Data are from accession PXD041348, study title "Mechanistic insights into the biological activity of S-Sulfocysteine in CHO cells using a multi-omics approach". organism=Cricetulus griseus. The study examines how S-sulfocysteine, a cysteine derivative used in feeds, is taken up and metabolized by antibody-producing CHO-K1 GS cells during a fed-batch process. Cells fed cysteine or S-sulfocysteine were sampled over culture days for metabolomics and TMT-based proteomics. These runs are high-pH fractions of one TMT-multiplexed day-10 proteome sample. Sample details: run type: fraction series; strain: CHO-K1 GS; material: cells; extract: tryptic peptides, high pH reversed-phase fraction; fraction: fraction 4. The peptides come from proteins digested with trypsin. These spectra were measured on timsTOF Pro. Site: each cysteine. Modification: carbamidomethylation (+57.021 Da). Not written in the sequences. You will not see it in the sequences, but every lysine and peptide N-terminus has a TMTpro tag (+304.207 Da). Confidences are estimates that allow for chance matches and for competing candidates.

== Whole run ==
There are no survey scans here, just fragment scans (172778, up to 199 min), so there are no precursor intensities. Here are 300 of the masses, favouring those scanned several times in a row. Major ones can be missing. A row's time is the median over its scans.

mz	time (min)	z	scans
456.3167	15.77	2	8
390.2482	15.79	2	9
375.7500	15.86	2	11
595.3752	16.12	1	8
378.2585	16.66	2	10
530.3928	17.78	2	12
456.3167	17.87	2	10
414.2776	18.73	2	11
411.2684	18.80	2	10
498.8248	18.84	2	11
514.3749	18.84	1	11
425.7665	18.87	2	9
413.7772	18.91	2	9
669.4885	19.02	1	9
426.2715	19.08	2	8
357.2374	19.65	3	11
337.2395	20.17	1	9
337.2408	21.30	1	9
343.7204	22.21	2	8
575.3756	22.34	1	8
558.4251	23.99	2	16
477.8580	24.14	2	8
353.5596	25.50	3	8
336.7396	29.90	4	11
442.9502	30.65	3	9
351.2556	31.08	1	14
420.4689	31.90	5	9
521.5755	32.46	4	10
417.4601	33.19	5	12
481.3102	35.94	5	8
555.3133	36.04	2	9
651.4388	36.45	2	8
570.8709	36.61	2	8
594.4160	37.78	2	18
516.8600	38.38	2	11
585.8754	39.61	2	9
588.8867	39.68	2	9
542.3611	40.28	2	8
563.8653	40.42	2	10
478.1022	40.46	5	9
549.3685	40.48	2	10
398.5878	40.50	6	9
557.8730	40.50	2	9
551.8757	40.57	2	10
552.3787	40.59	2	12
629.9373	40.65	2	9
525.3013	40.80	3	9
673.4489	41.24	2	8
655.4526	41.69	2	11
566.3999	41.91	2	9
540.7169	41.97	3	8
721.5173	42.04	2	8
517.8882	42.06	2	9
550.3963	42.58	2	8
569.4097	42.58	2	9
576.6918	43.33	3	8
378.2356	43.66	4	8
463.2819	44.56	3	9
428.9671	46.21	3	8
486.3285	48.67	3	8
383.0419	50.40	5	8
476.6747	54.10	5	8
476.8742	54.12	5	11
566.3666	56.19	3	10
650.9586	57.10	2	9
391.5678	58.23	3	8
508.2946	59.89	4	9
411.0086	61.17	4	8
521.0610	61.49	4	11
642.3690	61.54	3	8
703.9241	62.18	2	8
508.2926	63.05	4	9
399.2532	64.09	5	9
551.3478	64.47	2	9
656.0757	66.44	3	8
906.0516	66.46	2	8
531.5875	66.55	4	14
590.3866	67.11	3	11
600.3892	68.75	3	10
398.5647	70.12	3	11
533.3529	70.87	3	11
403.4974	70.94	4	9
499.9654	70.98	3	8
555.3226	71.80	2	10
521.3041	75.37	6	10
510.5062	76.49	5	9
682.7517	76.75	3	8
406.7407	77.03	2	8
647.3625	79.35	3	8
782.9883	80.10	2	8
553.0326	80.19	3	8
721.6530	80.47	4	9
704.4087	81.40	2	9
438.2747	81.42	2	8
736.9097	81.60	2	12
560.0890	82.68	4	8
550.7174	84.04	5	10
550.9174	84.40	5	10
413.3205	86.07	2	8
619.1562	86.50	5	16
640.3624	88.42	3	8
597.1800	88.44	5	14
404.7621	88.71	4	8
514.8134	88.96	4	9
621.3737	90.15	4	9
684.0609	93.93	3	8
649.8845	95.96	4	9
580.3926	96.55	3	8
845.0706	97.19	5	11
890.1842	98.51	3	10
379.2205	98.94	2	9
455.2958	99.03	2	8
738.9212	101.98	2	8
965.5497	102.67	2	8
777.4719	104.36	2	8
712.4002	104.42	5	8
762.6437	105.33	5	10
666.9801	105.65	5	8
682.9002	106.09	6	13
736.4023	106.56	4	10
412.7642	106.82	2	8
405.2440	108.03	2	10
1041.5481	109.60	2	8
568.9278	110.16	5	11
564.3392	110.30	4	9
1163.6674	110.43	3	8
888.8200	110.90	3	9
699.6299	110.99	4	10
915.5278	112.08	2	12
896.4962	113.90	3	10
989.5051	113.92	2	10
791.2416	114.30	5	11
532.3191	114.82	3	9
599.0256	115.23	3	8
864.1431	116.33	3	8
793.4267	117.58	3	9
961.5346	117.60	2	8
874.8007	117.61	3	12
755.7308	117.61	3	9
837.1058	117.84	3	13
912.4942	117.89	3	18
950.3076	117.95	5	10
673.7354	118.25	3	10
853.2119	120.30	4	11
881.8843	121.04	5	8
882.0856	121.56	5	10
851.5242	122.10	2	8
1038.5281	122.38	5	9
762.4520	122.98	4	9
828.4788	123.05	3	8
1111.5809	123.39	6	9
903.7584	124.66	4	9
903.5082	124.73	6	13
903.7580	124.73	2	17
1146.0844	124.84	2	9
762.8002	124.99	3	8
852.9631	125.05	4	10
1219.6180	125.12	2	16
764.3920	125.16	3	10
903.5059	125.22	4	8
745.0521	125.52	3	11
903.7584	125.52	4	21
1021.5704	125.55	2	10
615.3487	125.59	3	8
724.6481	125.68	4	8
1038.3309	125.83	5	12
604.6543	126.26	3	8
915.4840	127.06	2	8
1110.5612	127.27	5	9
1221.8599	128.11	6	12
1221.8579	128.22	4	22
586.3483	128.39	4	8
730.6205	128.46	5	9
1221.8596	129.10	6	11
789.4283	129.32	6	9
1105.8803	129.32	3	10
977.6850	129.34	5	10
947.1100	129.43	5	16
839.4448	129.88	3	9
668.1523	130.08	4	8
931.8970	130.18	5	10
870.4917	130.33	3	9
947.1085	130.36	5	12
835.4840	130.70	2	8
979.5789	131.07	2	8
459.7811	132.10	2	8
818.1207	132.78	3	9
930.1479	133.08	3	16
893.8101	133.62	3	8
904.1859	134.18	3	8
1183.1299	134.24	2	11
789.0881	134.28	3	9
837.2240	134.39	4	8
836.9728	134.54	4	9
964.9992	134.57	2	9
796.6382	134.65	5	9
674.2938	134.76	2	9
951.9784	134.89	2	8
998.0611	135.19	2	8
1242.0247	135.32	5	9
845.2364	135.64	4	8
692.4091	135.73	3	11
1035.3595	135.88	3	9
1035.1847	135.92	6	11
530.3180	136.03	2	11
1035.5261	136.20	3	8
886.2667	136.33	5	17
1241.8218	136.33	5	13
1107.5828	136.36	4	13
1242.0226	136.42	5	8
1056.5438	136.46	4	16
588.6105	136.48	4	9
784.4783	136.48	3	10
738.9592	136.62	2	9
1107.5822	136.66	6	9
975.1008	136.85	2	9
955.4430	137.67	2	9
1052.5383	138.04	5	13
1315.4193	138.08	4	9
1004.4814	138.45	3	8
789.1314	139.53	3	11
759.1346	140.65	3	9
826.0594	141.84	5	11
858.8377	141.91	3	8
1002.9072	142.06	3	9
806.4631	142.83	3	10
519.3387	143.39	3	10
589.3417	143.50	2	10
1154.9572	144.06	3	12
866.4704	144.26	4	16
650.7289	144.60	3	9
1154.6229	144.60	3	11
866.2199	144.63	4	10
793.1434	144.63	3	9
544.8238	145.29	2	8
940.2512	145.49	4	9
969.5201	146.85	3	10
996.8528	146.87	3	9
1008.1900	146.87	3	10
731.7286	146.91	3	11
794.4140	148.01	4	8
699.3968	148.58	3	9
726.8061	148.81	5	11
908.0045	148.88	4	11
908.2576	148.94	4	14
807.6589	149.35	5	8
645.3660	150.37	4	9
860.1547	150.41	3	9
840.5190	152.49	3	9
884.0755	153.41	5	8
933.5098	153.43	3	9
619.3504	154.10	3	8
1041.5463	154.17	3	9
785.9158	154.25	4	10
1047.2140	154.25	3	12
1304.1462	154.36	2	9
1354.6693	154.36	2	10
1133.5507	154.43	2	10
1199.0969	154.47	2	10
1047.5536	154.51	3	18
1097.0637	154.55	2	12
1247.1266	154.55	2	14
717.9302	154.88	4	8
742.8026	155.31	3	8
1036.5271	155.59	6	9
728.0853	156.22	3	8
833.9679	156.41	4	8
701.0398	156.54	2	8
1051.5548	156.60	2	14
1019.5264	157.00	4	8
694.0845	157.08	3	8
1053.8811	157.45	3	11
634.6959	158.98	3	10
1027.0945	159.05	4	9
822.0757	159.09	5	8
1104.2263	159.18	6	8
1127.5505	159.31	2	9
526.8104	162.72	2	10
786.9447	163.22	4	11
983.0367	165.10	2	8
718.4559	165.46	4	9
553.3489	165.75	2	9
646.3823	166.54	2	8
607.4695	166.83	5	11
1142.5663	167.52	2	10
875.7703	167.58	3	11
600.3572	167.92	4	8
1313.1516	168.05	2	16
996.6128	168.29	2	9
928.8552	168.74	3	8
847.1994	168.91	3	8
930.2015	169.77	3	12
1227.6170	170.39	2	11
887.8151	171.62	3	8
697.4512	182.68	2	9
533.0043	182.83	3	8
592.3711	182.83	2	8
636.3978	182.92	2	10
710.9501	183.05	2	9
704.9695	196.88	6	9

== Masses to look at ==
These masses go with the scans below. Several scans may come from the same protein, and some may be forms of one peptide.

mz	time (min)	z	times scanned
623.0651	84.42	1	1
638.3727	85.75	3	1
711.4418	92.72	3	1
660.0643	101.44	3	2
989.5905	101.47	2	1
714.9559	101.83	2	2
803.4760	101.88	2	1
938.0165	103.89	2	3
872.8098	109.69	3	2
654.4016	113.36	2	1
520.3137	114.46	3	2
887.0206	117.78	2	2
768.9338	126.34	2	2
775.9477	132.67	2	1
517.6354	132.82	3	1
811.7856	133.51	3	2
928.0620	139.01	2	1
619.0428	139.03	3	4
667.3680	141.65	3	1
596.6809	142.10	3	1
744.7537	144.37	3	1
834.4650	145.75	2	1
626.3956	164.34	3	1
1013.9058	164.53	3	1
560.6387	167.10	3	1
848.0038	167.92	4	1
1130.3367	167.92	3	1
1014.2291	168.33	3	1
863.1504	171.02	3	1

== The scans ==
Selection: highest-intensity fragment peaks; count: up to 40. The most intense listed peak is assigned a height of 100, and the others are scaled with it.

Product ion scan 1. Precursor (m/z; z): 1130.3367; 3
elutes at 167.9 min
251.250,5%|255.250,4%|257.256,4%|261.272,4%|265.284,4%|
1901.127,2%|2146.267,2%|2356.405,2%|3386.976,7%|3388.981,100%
Rank 1: SNLVISDPIPGAKPLPVPPELAPFVGR
Match confidence: low, 60%
Protein: BAR/IMD domain-containing adapter protein 2 (BAIAP2, Q60437), if the peptide is right
What each peak is: y18 (2146.267) | y20 (2356.405) | b13 (1901.127) | p (3388.981)

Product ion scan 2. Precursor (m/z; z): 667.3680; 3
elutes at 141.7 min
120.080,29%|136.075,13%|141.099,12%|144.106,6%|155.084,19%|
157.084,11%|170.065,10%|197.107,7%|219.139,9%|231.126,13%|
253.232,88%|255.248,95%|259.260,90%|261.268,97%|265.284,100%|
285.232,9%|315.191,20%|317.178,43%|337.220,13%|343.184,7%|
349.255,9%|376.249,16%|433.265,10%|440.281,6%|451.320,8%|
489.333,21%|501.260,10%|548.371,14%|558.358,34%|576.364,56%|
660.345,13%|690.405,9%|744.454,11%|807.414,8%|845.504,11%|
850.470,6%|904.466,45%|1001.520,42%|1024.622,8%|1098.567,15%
Rank 1: ALSPATGPPPFGLEWR
Match confidence: high, 99%
Protein: Tapasin (I79_019241, G3I6W3)
What each peak is: y5 (660.345) | y6 (807.414) | y7 (904.466) | y8 (1001.520) | y8++ (501.260) | y9 (1098.567) | b1 (376.249) | b2 (489.333) | b3 (576.364) | b5 (744.454) | b6 (845.504) | y2-H2O (343.184) | b3-H2O (558.358) | a3 (548.371) | immonium F (120.080)

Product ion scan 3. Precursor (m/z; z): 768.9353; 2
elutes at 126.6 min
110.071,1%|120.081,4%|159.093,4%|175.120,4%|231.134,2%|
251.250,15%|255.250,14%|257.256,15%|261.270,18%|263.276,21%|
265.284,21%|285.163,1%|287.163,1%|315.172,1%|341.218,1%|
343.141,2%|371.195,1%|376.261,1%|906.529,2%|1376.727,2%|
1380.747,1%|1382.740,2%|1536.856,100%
Rank 1: AGGFVGLGNVWR
Match confidence: low, 60%
Protein: Transporter (Slc6a6, G3GS17), if the peptide is right
What each peak is: y1 (175.120) | b7 (906.529) | p (1536.856) | immonium F (120.081) | immonium W (159.093)

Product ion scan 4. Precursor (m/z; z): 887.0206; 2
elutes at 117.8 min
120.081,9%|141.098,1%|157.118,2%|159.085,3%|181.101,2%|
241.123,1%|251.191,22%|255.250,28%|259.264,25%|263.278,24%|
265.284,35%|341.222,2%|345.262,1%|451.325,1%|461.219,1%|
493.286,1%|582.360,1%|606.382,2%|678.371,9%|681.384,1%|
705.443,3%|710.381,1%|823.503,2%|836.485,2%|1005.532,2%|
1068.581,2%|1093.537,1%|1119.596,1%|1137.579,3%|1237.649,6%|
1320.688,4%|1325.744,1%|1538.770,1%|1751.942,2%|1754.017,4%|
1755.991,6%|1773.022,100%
Rank 1: TSLVMNGALMK
Match confidence: fairly high, 90%
Protein: Transporter (Slc6a6, G3GS17)
What each peak is: y1 (451.325) | y2 (582.360) | y5 (823.503) | y7 (1068.581) | b2 (493.286) | b3 (606.382) | b4 (705.443) | b5 (836.485) | p (1773.022)

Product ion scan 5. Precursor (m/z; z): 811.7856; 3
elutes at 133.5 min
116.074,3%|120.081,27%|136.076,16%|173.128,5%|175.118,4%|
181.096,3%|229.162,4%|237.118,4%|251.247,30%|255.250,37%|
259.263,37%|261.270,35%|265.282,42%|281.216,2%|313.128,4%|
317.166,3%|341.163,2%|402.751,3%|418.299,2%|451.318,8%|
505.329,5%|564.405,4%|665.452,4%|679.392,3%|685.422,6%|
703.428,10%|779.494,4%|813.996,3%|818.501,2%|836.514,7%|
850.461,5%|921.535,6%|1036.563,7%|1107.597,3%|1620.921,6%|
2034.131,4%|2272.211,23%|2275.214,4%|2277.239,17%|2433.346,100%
Rank 1: SSTVFSLSSLLRPQPEPQR
Match confidence: low, 50%
Other possibilities: LM[Oxidation]QLVDHRGGGGGGGKGGR (very low, 10%)
The fragments do not clearly separate these candidates.
Protein: Tapasin (I79_019241, G3I6W3), if the peptide is right
What each peak is (first sequence): y1 (175.118) | b4 (679.392) | b16 (2034.131) | p (2433.346) | immonium F (120.081)

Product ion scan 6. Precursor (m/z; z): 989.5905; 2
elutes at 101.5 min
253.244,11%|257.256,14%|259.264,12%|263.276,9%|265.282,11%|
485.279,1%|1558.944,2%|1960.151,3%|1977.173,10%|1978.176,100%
Rank 1: DMLLANKVPAAAR
Match confidence: low, 60%
Protein: 60S acidic ribosomal protein P0 (Rplp0, A0A3L7HPU9), if the peptide is right
What each peak is: y5 (485.279) | y12 (1558.944) | p (1978.176)

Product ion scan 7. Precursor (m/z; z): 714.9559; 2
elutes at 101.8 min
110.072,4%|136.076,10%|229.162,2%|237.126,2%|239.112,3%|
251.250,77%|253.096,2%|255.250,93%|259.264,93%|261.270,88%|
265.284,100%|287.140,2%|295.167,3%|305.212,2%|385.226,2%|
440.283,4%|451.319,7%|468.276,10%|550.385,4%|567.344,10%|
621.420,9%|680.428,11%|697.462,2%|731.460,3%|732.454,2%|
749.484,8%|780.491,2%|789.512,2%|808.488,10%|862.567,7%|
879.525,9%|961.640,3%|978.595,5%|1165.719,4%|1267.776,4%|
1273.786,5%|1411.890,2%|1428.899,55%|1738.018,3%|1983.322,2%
Rank 1: YVLQAVK
Match confidence: high, 99%
Protein: Mitochondrial import inner membrane translocase subunit TIM14 (Dnajc19, A0A8C2QBT9)
What each peak is: y1 (451.319) | y2 (550.385) | y3 (621.420) | y4 (749.484) | y5 (862.567) | y6 (961.640) | b1 (468.276) | b2 (567.344) | b3 (680.428) | b4 (808.488) | b5 (879.525) | b6 (978.595) | y4-NH3 (732.454) | a1 (440.283) | a4 (780.491) | p (1428.899) | immonium Y (136.076) | tag ion (305.212)

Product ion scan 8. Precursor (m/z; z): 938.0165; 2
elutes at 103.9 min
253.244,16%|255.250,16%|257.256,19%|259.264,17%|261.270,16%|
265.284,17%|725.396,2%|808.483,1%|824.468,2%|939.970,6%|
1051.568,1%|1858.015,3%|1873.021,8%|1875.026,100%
Rank 1: CFIVGADNVGSK
Match confidence: fairly high, 90%
Protein: 60S acidic ribosomal protein P0 (Rplp0, A0A3L7HPU9)
What each peak is: y5 (808.483) | y8 (1051.568) | b3 (725.396) | b4 (824.468) | p (1875.026)

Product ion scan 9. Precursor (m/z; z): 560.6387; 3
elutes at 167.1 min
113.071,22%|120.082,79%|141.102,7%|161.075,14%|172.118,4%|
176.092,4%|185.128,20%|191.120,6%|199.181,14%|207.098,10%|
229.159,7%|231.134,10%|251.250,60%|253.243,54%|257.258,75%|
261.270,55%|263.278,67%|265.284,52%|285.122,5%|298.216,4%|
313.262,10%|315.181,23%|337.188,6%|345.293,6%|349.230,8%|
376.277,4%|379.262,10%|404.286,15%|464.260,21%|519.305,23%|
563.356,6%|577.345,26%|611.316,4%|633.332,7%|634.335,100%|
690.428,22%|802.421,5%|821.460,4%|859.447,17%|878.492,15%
Rank 1: VDDPAGMLLAAFR
Match confidence: high, 99%
Protein: Tapasin (I79_019241, G3I6W3)
What each peak is: y4 (464.260) | y5 (577.345) | y6 (690.428) | y7 (821.460) | y8 (878.492) | b1 (404.286) | b2 (519.305) | b3 (634.335) | b5 (802.421) | b6 (859.447) | immonium F (120.082)

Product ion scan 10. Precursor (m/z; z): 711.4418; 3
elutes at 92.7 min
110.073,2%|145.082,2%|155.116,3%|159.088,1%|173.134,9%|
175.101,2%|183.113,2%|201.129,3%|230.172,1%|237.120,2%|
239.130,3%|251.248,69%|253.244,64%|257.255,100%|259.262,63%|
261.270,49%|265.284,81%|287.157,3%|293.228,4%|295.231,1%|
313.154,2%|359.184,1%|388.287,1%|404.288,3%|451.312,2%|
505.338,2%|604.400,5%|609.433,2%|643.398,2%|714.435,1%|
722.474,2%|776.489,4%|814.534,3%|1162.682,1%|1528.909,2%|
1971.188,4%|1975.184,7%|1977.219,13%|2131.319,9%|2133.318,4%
Rank 1: VTVTAASLDSKK
Match confidence: fairly high, 90%
Protein: Tapasin (I79_019241, G3I6W3)
What each peak is: y1 (451.312) | y6++ (643.398) | y8++ (714.435) | y9 (1528.909) | b1 (404.288) | b2 (505.338) | b3 (604.400) | b5 (776.489) | b9 (1162.682)

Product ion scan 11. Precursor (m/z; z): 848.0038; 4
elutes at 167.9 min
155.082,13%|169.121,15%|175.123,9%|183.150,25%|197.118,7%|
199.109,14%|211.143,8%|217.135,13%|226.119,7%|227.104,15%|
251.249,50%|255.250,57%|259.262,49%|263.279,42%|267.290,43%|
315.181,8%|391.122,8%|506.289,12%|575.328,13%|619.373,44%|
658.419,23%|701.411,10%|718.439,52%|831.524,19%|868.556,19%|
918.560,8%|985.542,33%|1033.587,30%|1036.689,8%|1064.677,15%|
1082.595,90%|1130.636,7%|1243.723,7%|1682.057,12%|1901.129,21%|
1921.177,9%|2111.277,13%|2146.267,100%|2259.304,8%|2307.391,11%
Rank 1: SNLVISDPIPGAKPLPVPPELAPFVGR
Match confidence: high, 99%
Protein: BAR/IMD domain-containing adapter protein 2 (BAIAP2, Q60437)
What each peak is: y5 (575.328) | y9 (985.542) | y10 (1082.595) | y15 (1921.177) | y18 (2146.267) | b2 (506.289) | b3 (619.373) | b4 (718.439) | b5 (831.524) | b6 (918.560) | b7 (1033.587) | b8 (1130.636) | b9 (1243.723) | b13 (1901.129) | b15 (2111.277) | b17 (2307.391) | b4-NH3 (701.411) | PG internal (155.082) | PI-CO internal (183.150) | PE-CO internal (199.109) | PI internal (211.143) | PGA internal (226.119) | PE internal (227.104) | PGAK internal (658.419) | PIPGAK internal (868.556)

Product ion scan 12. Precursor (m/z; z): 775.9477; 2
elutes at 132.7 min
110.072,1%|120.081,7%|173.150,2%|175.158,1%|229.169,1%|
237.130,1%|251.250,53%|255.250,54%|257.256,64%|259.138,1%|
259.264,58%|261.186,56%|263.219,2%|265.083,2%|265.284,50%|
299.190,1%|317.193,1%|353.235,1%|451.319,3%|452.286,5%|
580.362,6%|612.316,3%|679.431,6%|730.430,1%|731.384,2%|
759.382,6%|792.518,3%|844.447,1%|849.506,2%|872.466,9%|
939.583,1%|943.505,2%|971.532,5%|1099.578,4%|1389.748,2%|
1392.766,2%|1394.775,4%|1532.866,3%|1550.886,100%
Rank 1: FCFLVEK
Match confidence: fairly high, 90%
Protein: BAR/IMD domain-containing adapter protein 2 (BAIAP2, Q60437)
What each peak is: y1 (451.319) | y2 (580.362) | y3 (679.431) | y4 (792.518) | y5 (939.583) | b1 (452.286) | b2 (612.316) | b3 (759.382) | b4 (872.466) | b5 (971.532) | a3 (731.384) | p (1550.886) | immonium F (120.081)

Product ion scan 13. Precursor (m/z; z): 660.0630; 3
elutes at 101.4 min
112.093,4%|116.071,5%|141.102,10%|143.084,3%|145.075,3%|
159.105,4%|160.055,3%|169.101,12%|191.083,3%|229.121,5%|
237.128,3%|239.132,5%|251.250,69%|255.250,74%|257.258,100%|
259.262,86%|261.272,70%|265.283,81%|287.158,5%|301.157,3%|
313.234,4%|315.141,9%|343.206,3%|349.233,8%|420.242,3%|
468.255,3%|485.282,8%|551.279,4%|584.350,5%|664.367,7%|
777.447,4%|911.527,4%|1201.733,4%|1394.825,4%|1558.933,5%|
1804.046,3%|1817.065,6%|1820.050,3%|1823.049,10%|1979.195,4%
Rank 1: DMLLANKVPAAAR
Match confidence: fairly high, 90%
Protein: 60S acidic ribosomal protein P0 (Rplp0, A0A3L7HPU9)
What each peak is: y5 (485.282) | y6 (584.350) | y9 (1201.733) | y12 (1558.933) | b1 (420.242) | b2 (551.279) | b3 (664.367) | b4 (777.447) | b7 (1394.825) | b12 (1804.046) | y5-NH3 (468.255)

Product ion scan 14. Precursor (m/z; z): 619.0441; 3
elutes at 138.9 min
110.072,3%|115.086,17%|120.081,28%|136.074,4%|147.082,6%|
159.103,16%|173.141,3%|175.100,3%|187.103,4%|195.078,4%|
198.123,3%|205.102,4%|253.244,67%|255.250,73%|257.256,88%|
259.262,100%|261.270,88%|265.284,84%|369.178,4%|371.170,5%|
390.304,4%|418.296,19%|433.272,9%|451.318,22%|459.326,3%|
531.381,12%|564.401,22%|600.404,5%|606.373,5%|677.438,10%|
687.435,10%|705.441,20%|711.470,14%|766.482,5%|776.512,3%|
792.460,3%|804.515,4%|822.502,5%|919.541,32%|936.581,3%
Rank 1: LISSVDPQFLK
Match confidence: high, 99%
Protein: Putative UPF0368 protein Cxorf26 like protein (H671_xg20247, A0A061HUS1)
What each peak is: y1 (451.318) | y2 (564.401) | y3 (711.470) | y5 (936.581) | b1 (418.296) | b2 (531.381) | b4 (705.441) | b5 (804.515) | b6 (919.541) | y4-NH3 (822.502) | b3-H2O (600.404) | b4-H2O (687.435) | a1 (390.304) | a5 (776.512) | immonium F (120.081)

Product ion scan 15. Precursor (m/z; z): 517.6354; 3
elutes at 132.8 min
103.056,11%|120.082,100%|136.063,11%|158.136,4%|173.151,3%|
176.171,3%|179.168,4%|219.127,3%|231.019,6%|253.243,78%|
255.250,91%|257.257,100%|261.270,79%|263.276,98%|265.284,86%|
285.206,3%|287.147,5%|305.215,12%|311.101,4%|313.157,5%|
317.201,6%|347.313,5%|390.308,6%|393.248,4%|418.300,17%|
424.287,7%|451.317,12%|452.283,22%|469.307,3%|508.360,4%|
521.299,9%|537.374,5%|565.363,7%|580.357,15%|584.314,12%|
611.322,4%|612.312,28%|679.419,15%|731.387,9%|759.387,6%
Same neutral mass as scan 12, in a different charge state and at about the same time. The peaks in common include scan 12's b1, b2, b3, y1, y2 and y3.
Rank 1: FCFLVEK
Match confidence: high, 98%
Protein: BAR/IMD domain-containing adapter protein 2 (BAIAP2, Q60437)
What each peak is: y1 (451.317) | y2 (580.357) | y3 (679.419) | b1 (452.283) | b2 (612.312) | b3 (759.387) | a1 (424.287) | a2 (584.314) | a3 (731.387) | immonium F (120.082) | tag ion (305.215)

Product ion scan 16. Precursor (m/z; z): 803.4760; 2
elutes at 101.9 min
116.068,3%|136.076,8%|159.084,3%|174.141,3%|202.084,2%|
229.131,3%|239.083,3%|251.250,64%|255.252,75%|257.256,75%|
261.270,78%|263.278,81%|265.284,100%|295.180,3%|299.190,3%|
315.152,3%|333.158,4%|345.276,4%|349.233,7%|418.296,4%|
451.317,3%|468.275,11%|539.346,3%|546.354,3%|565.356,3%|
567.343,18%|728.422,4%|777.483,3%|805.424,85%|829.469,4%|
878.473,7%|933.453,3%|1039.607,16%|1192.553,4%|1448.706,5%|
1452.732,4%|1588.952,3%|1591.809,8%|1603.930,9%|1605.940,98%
Rank 1: YVPLTYNK
Match confidence: fairly high, 90%
Protein: Transporter (Slc6a6, G3GS17)
What each peak is: y1 (451.317) | y2 (565.356) | y3 (728.422) | y4 (829.469) | y6 (1039.607) | b1 (468.275) | b2 (567.343) | b4 (777.483) | a2 (539.346) | p (1605.940) | immonium Y (136.076)

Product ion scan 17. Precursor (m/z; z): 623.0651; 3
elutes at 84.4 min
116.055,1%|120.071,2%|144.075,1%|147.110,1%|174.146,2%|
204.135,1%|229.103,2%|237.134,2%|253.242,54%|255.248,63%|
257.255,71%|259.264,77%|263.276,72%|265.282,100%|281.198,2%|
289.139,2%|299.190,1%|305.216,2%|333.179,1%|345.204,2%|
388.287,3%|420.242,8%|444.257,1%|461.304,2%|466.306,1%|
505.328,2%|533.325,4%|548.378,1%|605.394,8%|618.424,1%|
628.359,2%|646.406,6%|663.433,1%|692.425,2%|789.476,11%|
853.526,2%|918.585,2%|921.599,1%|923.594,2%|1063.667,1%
Rank 1: DILKPSPGK
Match confidence: fairly high, 90%
Protein: Transporter (Slc6a6, G3GS17)
What each peak is: y3 (605.394) | y4 (692.425) | y5 (789.476) | b1 (420.242) | b2 (533.325) | b3 (646.406) | a2 (505.328) | tag ion (305.216)

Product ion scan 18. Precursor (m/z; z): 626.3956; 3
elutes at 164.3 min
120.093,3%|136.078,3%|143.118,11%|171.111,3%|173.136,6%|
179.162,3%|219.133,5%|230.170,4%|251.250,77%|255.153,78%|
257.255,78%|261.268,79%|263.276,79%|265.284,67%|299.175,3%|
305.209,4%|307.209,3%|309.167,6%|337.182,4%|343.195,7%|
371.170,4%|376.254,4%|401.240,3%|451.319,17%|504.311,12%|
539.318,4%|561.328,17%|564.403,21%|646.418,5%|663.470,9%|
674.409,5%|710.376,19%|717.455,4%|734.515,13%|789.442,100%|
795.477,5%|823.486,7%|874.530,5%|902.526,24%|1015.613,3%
Rank 1: AQGLDLLQAVLK
Match confidence: high, 99%
Protein: separase (Espl1, A0A9J7F916)
What each peak is: y1 (451.319) | y2 (564.403) | y3 (663.470) | y4 (734.515) | b1 (376.254) | b2 (504.311) | b3 (561.328) | b4 (674.409) | b5 (789.442) | b6 (902.526) | b7 (1015.613) | a4 (646.418) | a6 (874.530)

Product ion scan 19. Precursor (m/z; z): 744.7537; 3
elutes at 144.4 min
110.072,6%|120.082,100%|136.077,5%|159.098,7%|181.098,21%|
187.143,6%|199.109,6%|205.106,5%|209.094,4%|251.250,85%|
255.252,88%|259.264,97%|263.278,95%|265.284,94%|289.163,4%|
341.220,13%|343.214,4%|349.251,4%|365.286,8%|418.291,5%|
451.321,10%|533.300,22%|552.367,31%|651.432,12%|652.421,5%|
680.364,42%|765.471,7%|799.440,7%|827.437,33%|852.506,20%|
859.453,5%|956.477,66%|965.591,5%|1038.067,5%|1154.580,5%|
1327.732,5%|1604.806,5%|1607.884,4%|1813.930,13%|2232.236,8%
Rank 1: GGNFFEPTLLSNVTK
Match confidence: high, 99%
Protein: Succinate-semialdehyde dehydrogenase (Aldh5a1, A0A8C2M040)
What each peak is: y1 (451.321) | y2 (552.367) | y3 (651.432) | y4 (765.471) | y5 (852.506) | y6 (965.591) | b3 (533.300) | b4 (680.364) | b5 (827.437) | b6 (956.477) | b8 (1154.580) | a5 (799.440) | p (2232.236) | immonium F (120.082)

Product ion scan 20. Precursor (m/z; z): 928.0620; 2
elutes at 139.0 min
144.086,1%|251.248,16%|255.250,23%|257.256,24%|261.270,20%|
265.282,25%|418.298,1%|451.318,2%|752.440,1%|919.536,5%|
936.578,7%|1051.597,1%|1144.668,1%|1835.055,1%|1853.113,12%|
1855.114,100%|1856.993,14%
The same neutral mass as scan 14, in a different charge state and at about the same time. The peaks in common include scan 14's b1, b6, y1 and y5.
Rank 1: LISSVDPQFLK
Match confidence: fairly high, 90%
Protein: Putative UPF0368 protein Cxorf26 like protein (H671_xg20247, A0A061HUS1)
What each peak is: y1 (451.318) | y5 (936.578) | y6 (1051.597) | b1 (418.298) | b6 (919.536) | p (1855.114)

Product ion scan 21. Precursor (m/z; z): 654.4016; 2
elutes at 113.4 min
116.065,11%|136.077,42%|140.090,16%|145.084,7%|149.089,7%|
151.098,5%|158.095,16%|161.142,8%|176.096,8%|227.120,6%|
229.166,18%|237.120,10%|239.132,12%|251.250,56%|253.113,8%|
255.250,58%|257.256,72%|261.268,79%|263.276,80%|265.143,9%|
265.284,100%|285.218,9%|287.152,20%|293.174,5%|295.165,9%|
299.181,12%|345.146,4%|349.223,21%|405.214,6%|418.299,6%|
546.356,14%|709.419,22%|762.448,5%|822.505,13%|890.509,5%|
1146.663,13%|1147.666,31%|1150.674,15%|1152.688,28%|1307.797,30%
Rank 1: IQYLITPR
Match confidence: fairly high, 90%
Protein: Transporter (Slc6a6, G3GS17)
What each peak is: y6 (762.448) | y7 (890.509) | b1 (418.299) | b2 (546.356) | b3 (709.419) | b4 (822.505) | p (1307.797) | immonium Y (136.077)

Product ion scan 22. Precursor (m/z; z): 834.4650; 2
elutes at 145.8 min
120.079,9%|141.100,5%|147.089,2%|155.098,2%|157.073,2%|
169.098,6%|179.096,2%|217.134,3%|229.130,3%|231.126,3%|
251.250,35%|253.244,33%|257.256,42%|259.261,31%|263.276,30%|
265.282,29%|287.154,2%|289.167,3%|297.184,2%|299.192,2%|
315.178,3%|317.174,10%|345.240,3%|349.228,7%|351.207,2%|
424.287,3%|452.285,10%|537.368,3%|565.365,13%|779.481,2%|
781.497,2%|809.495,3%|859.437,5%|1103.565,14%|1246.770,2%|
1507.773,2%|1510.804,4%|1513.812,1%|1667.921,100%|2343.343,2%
Rank 1: FIPFPASATWAR
Match confidence: fairly high, 90%
Protein: Tapasin (I79_019241, G3I6W3)
What each peak is: y8 (859.437) | y10 (1103.565) | b1 (452.285) | b2 (565.365) | b4 (809.495) | y2-NH3 (229.130) | a1 (424.287) | a2 (537.368) | a4 (781.497) | p (1667.921) | immonium F (120.079)

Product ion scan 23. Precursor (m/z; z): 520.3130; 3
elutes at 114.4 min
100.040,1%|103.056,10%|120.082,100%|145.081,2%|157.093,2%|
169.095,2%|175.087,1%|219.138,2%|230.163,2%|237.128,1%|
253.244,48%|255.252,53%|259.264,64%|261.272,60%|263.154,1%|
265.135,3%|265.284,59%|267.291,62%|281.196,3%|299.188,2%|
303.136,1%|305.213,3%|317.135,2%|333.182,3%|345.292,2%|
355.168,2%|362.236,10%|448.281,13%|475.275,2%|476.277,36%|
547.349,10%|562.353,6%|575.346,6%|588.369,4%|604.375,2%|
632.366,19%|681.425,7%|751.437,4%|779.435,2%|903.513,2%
Rank 1: GNVGFVFT[Dehydrated]K
Match confidence: fairly high, 85%
Protein: 60S acidic ribosomal protein P0 (Rplp0, A0A3L7HPU9)
What each peak is: y3 (681.425) | b1 (362.236) | b2 (476.277) | b3 (575.346) | b4 (632.366) | b5 (779.435) | a2 (448.281) | a3 (547.349) | a4 (604.375) | a5 (751.437) | immonium F (120.082) | tag ion (305.213)

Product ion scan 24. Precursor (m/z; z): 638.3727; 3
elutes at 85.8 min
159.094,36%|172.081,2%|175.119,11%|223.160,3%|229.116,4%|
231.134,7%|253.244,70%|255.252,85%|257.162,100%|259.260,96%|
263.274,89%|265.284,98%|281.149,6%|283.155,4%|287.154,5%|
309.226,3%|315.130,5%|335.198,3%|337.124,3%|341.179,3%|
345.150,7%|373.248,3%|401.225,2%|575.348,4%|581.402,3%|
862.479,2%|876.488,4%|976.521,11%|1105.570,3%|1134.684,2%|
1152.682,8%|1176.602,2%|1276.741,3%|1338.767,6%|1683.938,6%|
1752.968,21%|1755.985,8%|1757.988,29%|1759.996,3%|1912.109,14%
Rank 1: KAEGGTWLSTVR
Match confidence: high, 99%
Protein: Tapasin (I79_019241, G3I6W3)
What each peak is: y1 (175.119) | y5 (575.348) | y7 (862.479) | y9 (976.521) | y10 (1105.570) | y11 (1176.602) | b6 (1152.682) | b7 (1338.767) | y2-NH3 (257.162) | b6-H2O (1134.684) | AEGG internal (315.130) | immonium W (159.094)

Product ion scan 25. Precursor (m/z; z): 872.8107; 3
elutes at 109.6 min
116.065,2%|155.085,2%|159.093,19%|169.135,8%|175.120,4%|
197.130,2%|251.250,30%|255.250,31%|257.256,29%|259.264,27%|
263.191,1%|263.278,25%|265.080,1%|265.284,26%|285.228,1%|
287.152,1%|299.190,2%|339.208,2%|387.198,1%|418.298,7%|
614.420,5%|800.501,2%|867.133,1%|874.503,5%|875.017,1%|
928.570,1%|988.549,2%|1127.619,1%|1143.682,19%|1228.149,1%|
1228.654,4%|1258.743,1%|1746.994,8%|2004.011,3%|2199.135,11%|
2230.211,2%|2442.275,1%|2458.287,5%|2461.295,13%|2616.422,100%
Rank 1: LPVWQQACADPNKIPDR
Match confidence: fairly high, 90%
Protein: BAR/IMD domain-containing adapter protein 2 (BAIAP2, Q60437)
What each peak is: y1 (175.120) | y3 (387.198) | y7 (1143.682) | y16 (2199.135) | b1 (418.298) | b3 (614.420) | b4 (800.501) | b5 (928.570) | b14 (2230.211) | p-NH3+++ (867.133) | p (2616.422) | immonium W (159.093)

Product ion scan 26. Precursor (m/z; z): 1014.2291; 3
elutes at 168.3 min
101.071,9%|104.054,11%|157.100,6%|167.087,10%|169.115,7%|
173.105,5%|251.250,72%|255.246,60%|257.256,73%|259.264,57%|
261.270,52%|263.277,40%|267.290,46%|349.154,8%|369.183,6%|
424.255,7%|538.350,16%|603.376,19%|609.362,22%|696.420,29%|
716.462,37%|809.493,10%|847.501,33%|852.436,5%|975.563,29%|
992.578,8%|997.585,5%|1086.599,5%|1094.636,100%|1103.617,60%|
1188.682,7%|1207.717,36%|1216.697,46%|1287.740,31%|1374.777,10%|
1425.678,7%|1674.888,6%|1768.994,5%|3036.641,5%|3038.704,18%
Rank 1: AVQLMQQIASSN[Deamidated]GSILPSTLSASK
Match confidence: fairly high, 85%
Protein: BAR/IMD domain-containing adapter protein 2 (BAIAP2, Q60437)
What each peak is: y2 (538.350) | y4 (696.420) | y7 (997.585) | y8 (1094.636) | y9 (1207.717) | b3 (603.376) | b4 (716.462) | b5 (847.501) | b6 (975.563) | b7 (1103.617) | b8 (1216.697) | b9 (1287.740) | b10 (1374.777) | b7-NH3 (1086.599) | immonium Q (101.071) | immonium M (104.054)

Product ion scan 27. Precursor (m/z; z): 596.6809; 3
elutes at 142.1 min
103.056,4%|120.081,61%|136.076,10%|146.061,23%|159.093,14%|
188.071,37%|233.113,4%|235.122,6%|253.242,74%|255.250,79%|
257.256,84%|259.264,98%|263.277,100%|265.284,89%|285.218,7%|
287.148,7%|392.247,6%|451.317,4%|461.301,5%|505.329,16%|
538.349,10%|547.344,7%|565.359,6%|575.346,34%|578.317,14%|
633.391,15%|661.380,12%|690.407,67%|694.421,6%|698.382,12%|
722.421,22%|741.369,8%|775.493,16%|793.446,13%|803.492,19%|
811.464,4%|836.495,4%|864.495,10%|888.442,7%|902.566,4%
Rank 1: GVNFAALLCSK
Match confidence: high, 99%
Protein: separase (Espl1, A0A9J7F916)
What each peak is: y1 (451.317) | y2 (538.349) | y3 (698.382) | y4 (811.464) | b2 (461.301) | b3 (575.346) | b4 (722.421) | b5 (793.446) | b6 (864.495) | a3 (547.344) | a4 (694.421) | a6 (836.495) | immonium F (120.081)

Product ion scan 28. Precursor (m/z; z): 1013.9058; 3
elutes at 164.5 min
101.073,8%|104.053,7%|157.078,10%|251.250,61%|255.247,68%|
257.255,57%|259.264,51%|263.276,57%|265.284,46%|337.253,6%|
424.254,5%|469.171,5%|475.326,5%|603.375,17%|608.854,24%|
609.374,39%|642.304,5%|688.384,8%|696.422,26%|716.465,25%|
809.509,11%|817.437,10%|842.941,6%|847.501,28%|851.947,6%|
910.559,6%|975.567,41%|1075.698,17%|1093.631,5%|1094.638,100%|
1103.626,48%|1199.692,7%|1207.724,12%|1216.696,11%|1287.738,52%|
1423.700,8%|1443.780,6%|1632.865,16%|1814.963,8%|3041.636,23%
Relative to scan 26, this peptide measures about 0.97 Da lighter. The peaks in common include scan 26's b5, b6, b7, b8, b9, y4, y8 and y9.
Rank 1: AVQLMQQIASSNGSILPSTLSASK
Match confidence: high, 99%
Protein: BAR/IMD domain-containing adapter protein 2 (BAIAP2, Q60437)
What each peak is: y4 (696.422) | y5 (809.509) | y6 (910.559) | y8 (1094.638) | y9 (1207.724) | b2 (475.326) | b3 (603.375) | b4 (716.465) | b5 (847.501) | b6 (975.567) | b7 (1103.626) | b8 (1216.696) | b9 (1287.738) | b13 (1632.865) | b8-NH3 (1199.692) | b11-H2O (1443.780) | b15-H2O (1814.963) | immonium M (104.053)

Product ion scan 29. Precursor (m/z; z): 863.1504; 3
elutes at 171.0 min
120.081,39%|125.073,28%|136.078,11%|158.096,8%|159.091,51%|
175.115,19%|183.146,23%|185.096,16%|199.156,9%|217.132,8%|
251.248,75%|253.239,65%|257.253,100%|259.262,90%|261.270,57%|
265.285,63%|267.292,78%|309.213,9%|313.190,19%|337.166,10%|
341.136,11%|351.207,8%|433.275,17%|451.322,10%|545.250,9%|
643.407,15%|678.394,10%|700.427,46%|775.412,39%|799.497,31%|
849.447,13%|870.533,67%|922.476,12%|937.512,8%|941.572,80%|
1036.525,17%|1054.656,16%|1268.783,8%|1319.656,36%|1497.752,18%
Rank 1: QPIGVAAIITPWNFPSAMITR
Match confidence: high, 99%
Protein: Succinate-semialdehyde dehydrogenase (Aldh5a1, A0A8C2M040)
What each peak is: y7 (775.412) | y8 (922.476) | y9 (1036.525) | y11 (1319.656) | b1 (433.275) | b3 (643.407) | b4 (700.427) | b5 (799.497) | b6 (870.533) | b7 (941.572) | b8 (1054.656) | b10 (1268.783) | PWNF internal (545.250) | immonium F (120.081) | immonium W (159.091)

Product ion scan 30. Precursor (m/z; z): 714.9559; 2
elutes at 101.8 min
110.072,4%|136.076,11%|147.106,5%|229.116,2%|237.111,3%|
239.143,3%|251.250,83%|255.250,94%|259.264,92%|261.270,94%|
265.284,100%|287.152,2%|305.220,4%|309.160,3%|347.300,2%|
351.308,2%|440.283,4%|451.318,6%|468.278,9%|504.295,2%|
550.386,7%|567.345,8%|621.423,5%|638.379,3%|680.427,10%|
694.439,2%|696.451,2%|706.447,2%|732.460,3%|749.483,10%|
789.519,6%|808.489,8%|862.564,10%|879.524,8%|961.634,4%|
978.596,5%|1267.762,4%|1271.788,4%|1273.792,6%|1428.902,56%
Same precursor as scan 7 and at about the same time. Shared peaks include that scan's b5, b6, y1, y2, y3, y4, y5 and y6.
Rank 1: YVLQAVK
Match confidence: high, 99%
Protein: Mitochondrial import inner membrane translocase subunit TIM14 (Dnajc19, A0A8C2QBT9)
What each peak is: y1 (451.318) | y2 (550.386) | y3 (621.423) | y4 (749.483) | y5 (862.564) | y6 (961.634) | b1 (468.278) | b2 (567.345) | b3 (680.427) | b4 (808.489) | b5 (879.524) | b6 (978.596) | y4-NH3 (732.460) | a1 (440.283) | p-NH3++ (706.447) | p (1428.902) | immonium Y (136.076)

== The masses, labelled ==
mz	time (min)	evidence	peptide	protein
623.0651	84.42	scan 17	DILKPSPGK	Slc6a6
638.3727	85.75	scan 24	KAEGGTWLSTVR	Tapasin (G3I6W3)
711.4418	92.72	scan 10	VTVTAASLDSKK	Tapasin (G3I6W3)
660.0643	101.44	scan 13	DMLLANKVPAAAR	Rplp0
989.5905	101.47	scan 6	DMLLANKVPAAAR (uncertain)	Rplp0, if the peptide is right
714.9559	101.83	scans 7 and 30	YVLQAVK	Dnajc19
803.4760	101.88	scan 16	YVPLTYNK	Slc6a6
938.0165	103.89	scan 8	CFIVGADNVGSK	Rplp0
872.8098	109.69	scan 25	LPVWQQACADPNKIPDR	BAIAP2
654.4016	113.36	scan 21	IQYLITPR	Slc6a6
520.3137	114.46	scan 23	GNVGFVFT[Dehydrated]K	Rplp0
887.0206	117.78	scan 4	TSLVMNGALMK	Slc6a6
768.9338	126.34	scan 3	AGGFVGLGNVWR (uncertain)	Slc6a6, if the peptide is right
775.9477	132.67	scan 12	FCFLVEK	BAIAP2
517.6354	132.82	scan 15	FCFLVEK	BAIAP2
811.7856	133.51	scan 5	SSTVFSLSSLLRPQPEPQR (uncertain)	Tapasin (G3I6W3), if the peptide is right
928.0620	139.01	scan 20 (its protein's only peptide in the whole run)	LISSVDPQFLK	Putative UPF0368 protein Cxorf26 like protein (A0A061HUS1) (rests on one peptide)
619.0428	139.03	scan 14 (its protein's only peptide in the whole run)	LISSVDPQFLK	Putative UPF0368 protein Cxorf26 like protein (A0A061HUS1) (rests on one peptide)
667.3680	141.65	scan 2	ALSPATGPPPFGLEWR	Tapasin (G3I6W3)
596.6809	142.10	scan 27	GVNFAALLCSK	Espl1
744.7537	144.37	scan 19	GGNFFEPTLLSNVTK	Aldh5a1
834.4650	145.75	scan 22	FIPFPASATWAR	Tapasin (G3I6W3)
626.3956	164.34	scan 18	AQGLDLLQAVLK	Espl1
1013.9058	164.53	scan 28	AVQLMQQIASSNGSILPSTLSASK	BAIAP2
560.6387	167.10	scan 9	VDDPAGMLLAAFR	Tapasin (G3I6W3)
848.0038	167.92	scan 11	SNLVISDPIPGAKPLPVPPELAPFVGR	BAIAP2
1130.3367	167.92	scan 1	SNLVISDPIPGAKPLPVPPELAPFVGR (uncertain)	BAIAP2, if the peptide is right
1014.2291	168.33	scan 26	AVQLMQQIASSN[Deamidated]GSILPSTLSASK	BAIAP2
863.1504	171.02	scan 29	QPIGVAAIITPWNFPSAMITR	Aldh5a1

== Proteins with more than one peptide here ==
- Scans 2, 9, 10, 22 and 24: 5 peptides of Tapasin (I79_019241, G3I6W3). These scans cover residues 68-80, 96-107, 192-207, 342-353 and 470-481 of its 483 residues. Scan 5 may belong here too.
- Scans 4, 16, 17 and 21: 4 peptides of Transporter (Slc6a6, G3GS17). These scans cover residues 26-34, 537-544, 586-593 and 612-622 of its 632 residues. Scan 3 may belong here too.
- Scans 8, 13 and 23: 3 peptides of 60S acidic ribosomal protein P0 (Rplp0, A0A3L7HPU9). These scans cover residues 27-38, 84-92 and 100-112 of its 317 residues. Scan 6 may belong here too.
- Scans 11, 12, 15, 25, 26 and 28: 4 peptides of BAR/IMD domain-containing adapter protein 2 (BAIAP2, Q60437). These scans cover residues 194-200 and 223-290 of its 521 residues. Scan 1 may belong here too.
- Scans 18 and 27: 2 peptides of separase (Espl1, A0A9J7F916). These scans cover residues 6-16 and 1173-1184 of its 2128 residues.
- Scans 19 and 29: 2 peptides of Succinate-semialdehyde dehydrogenase (Aldh5a1, A0A8C2M040). These scans cover residues 182-202 and 405-419 of its 524 residues.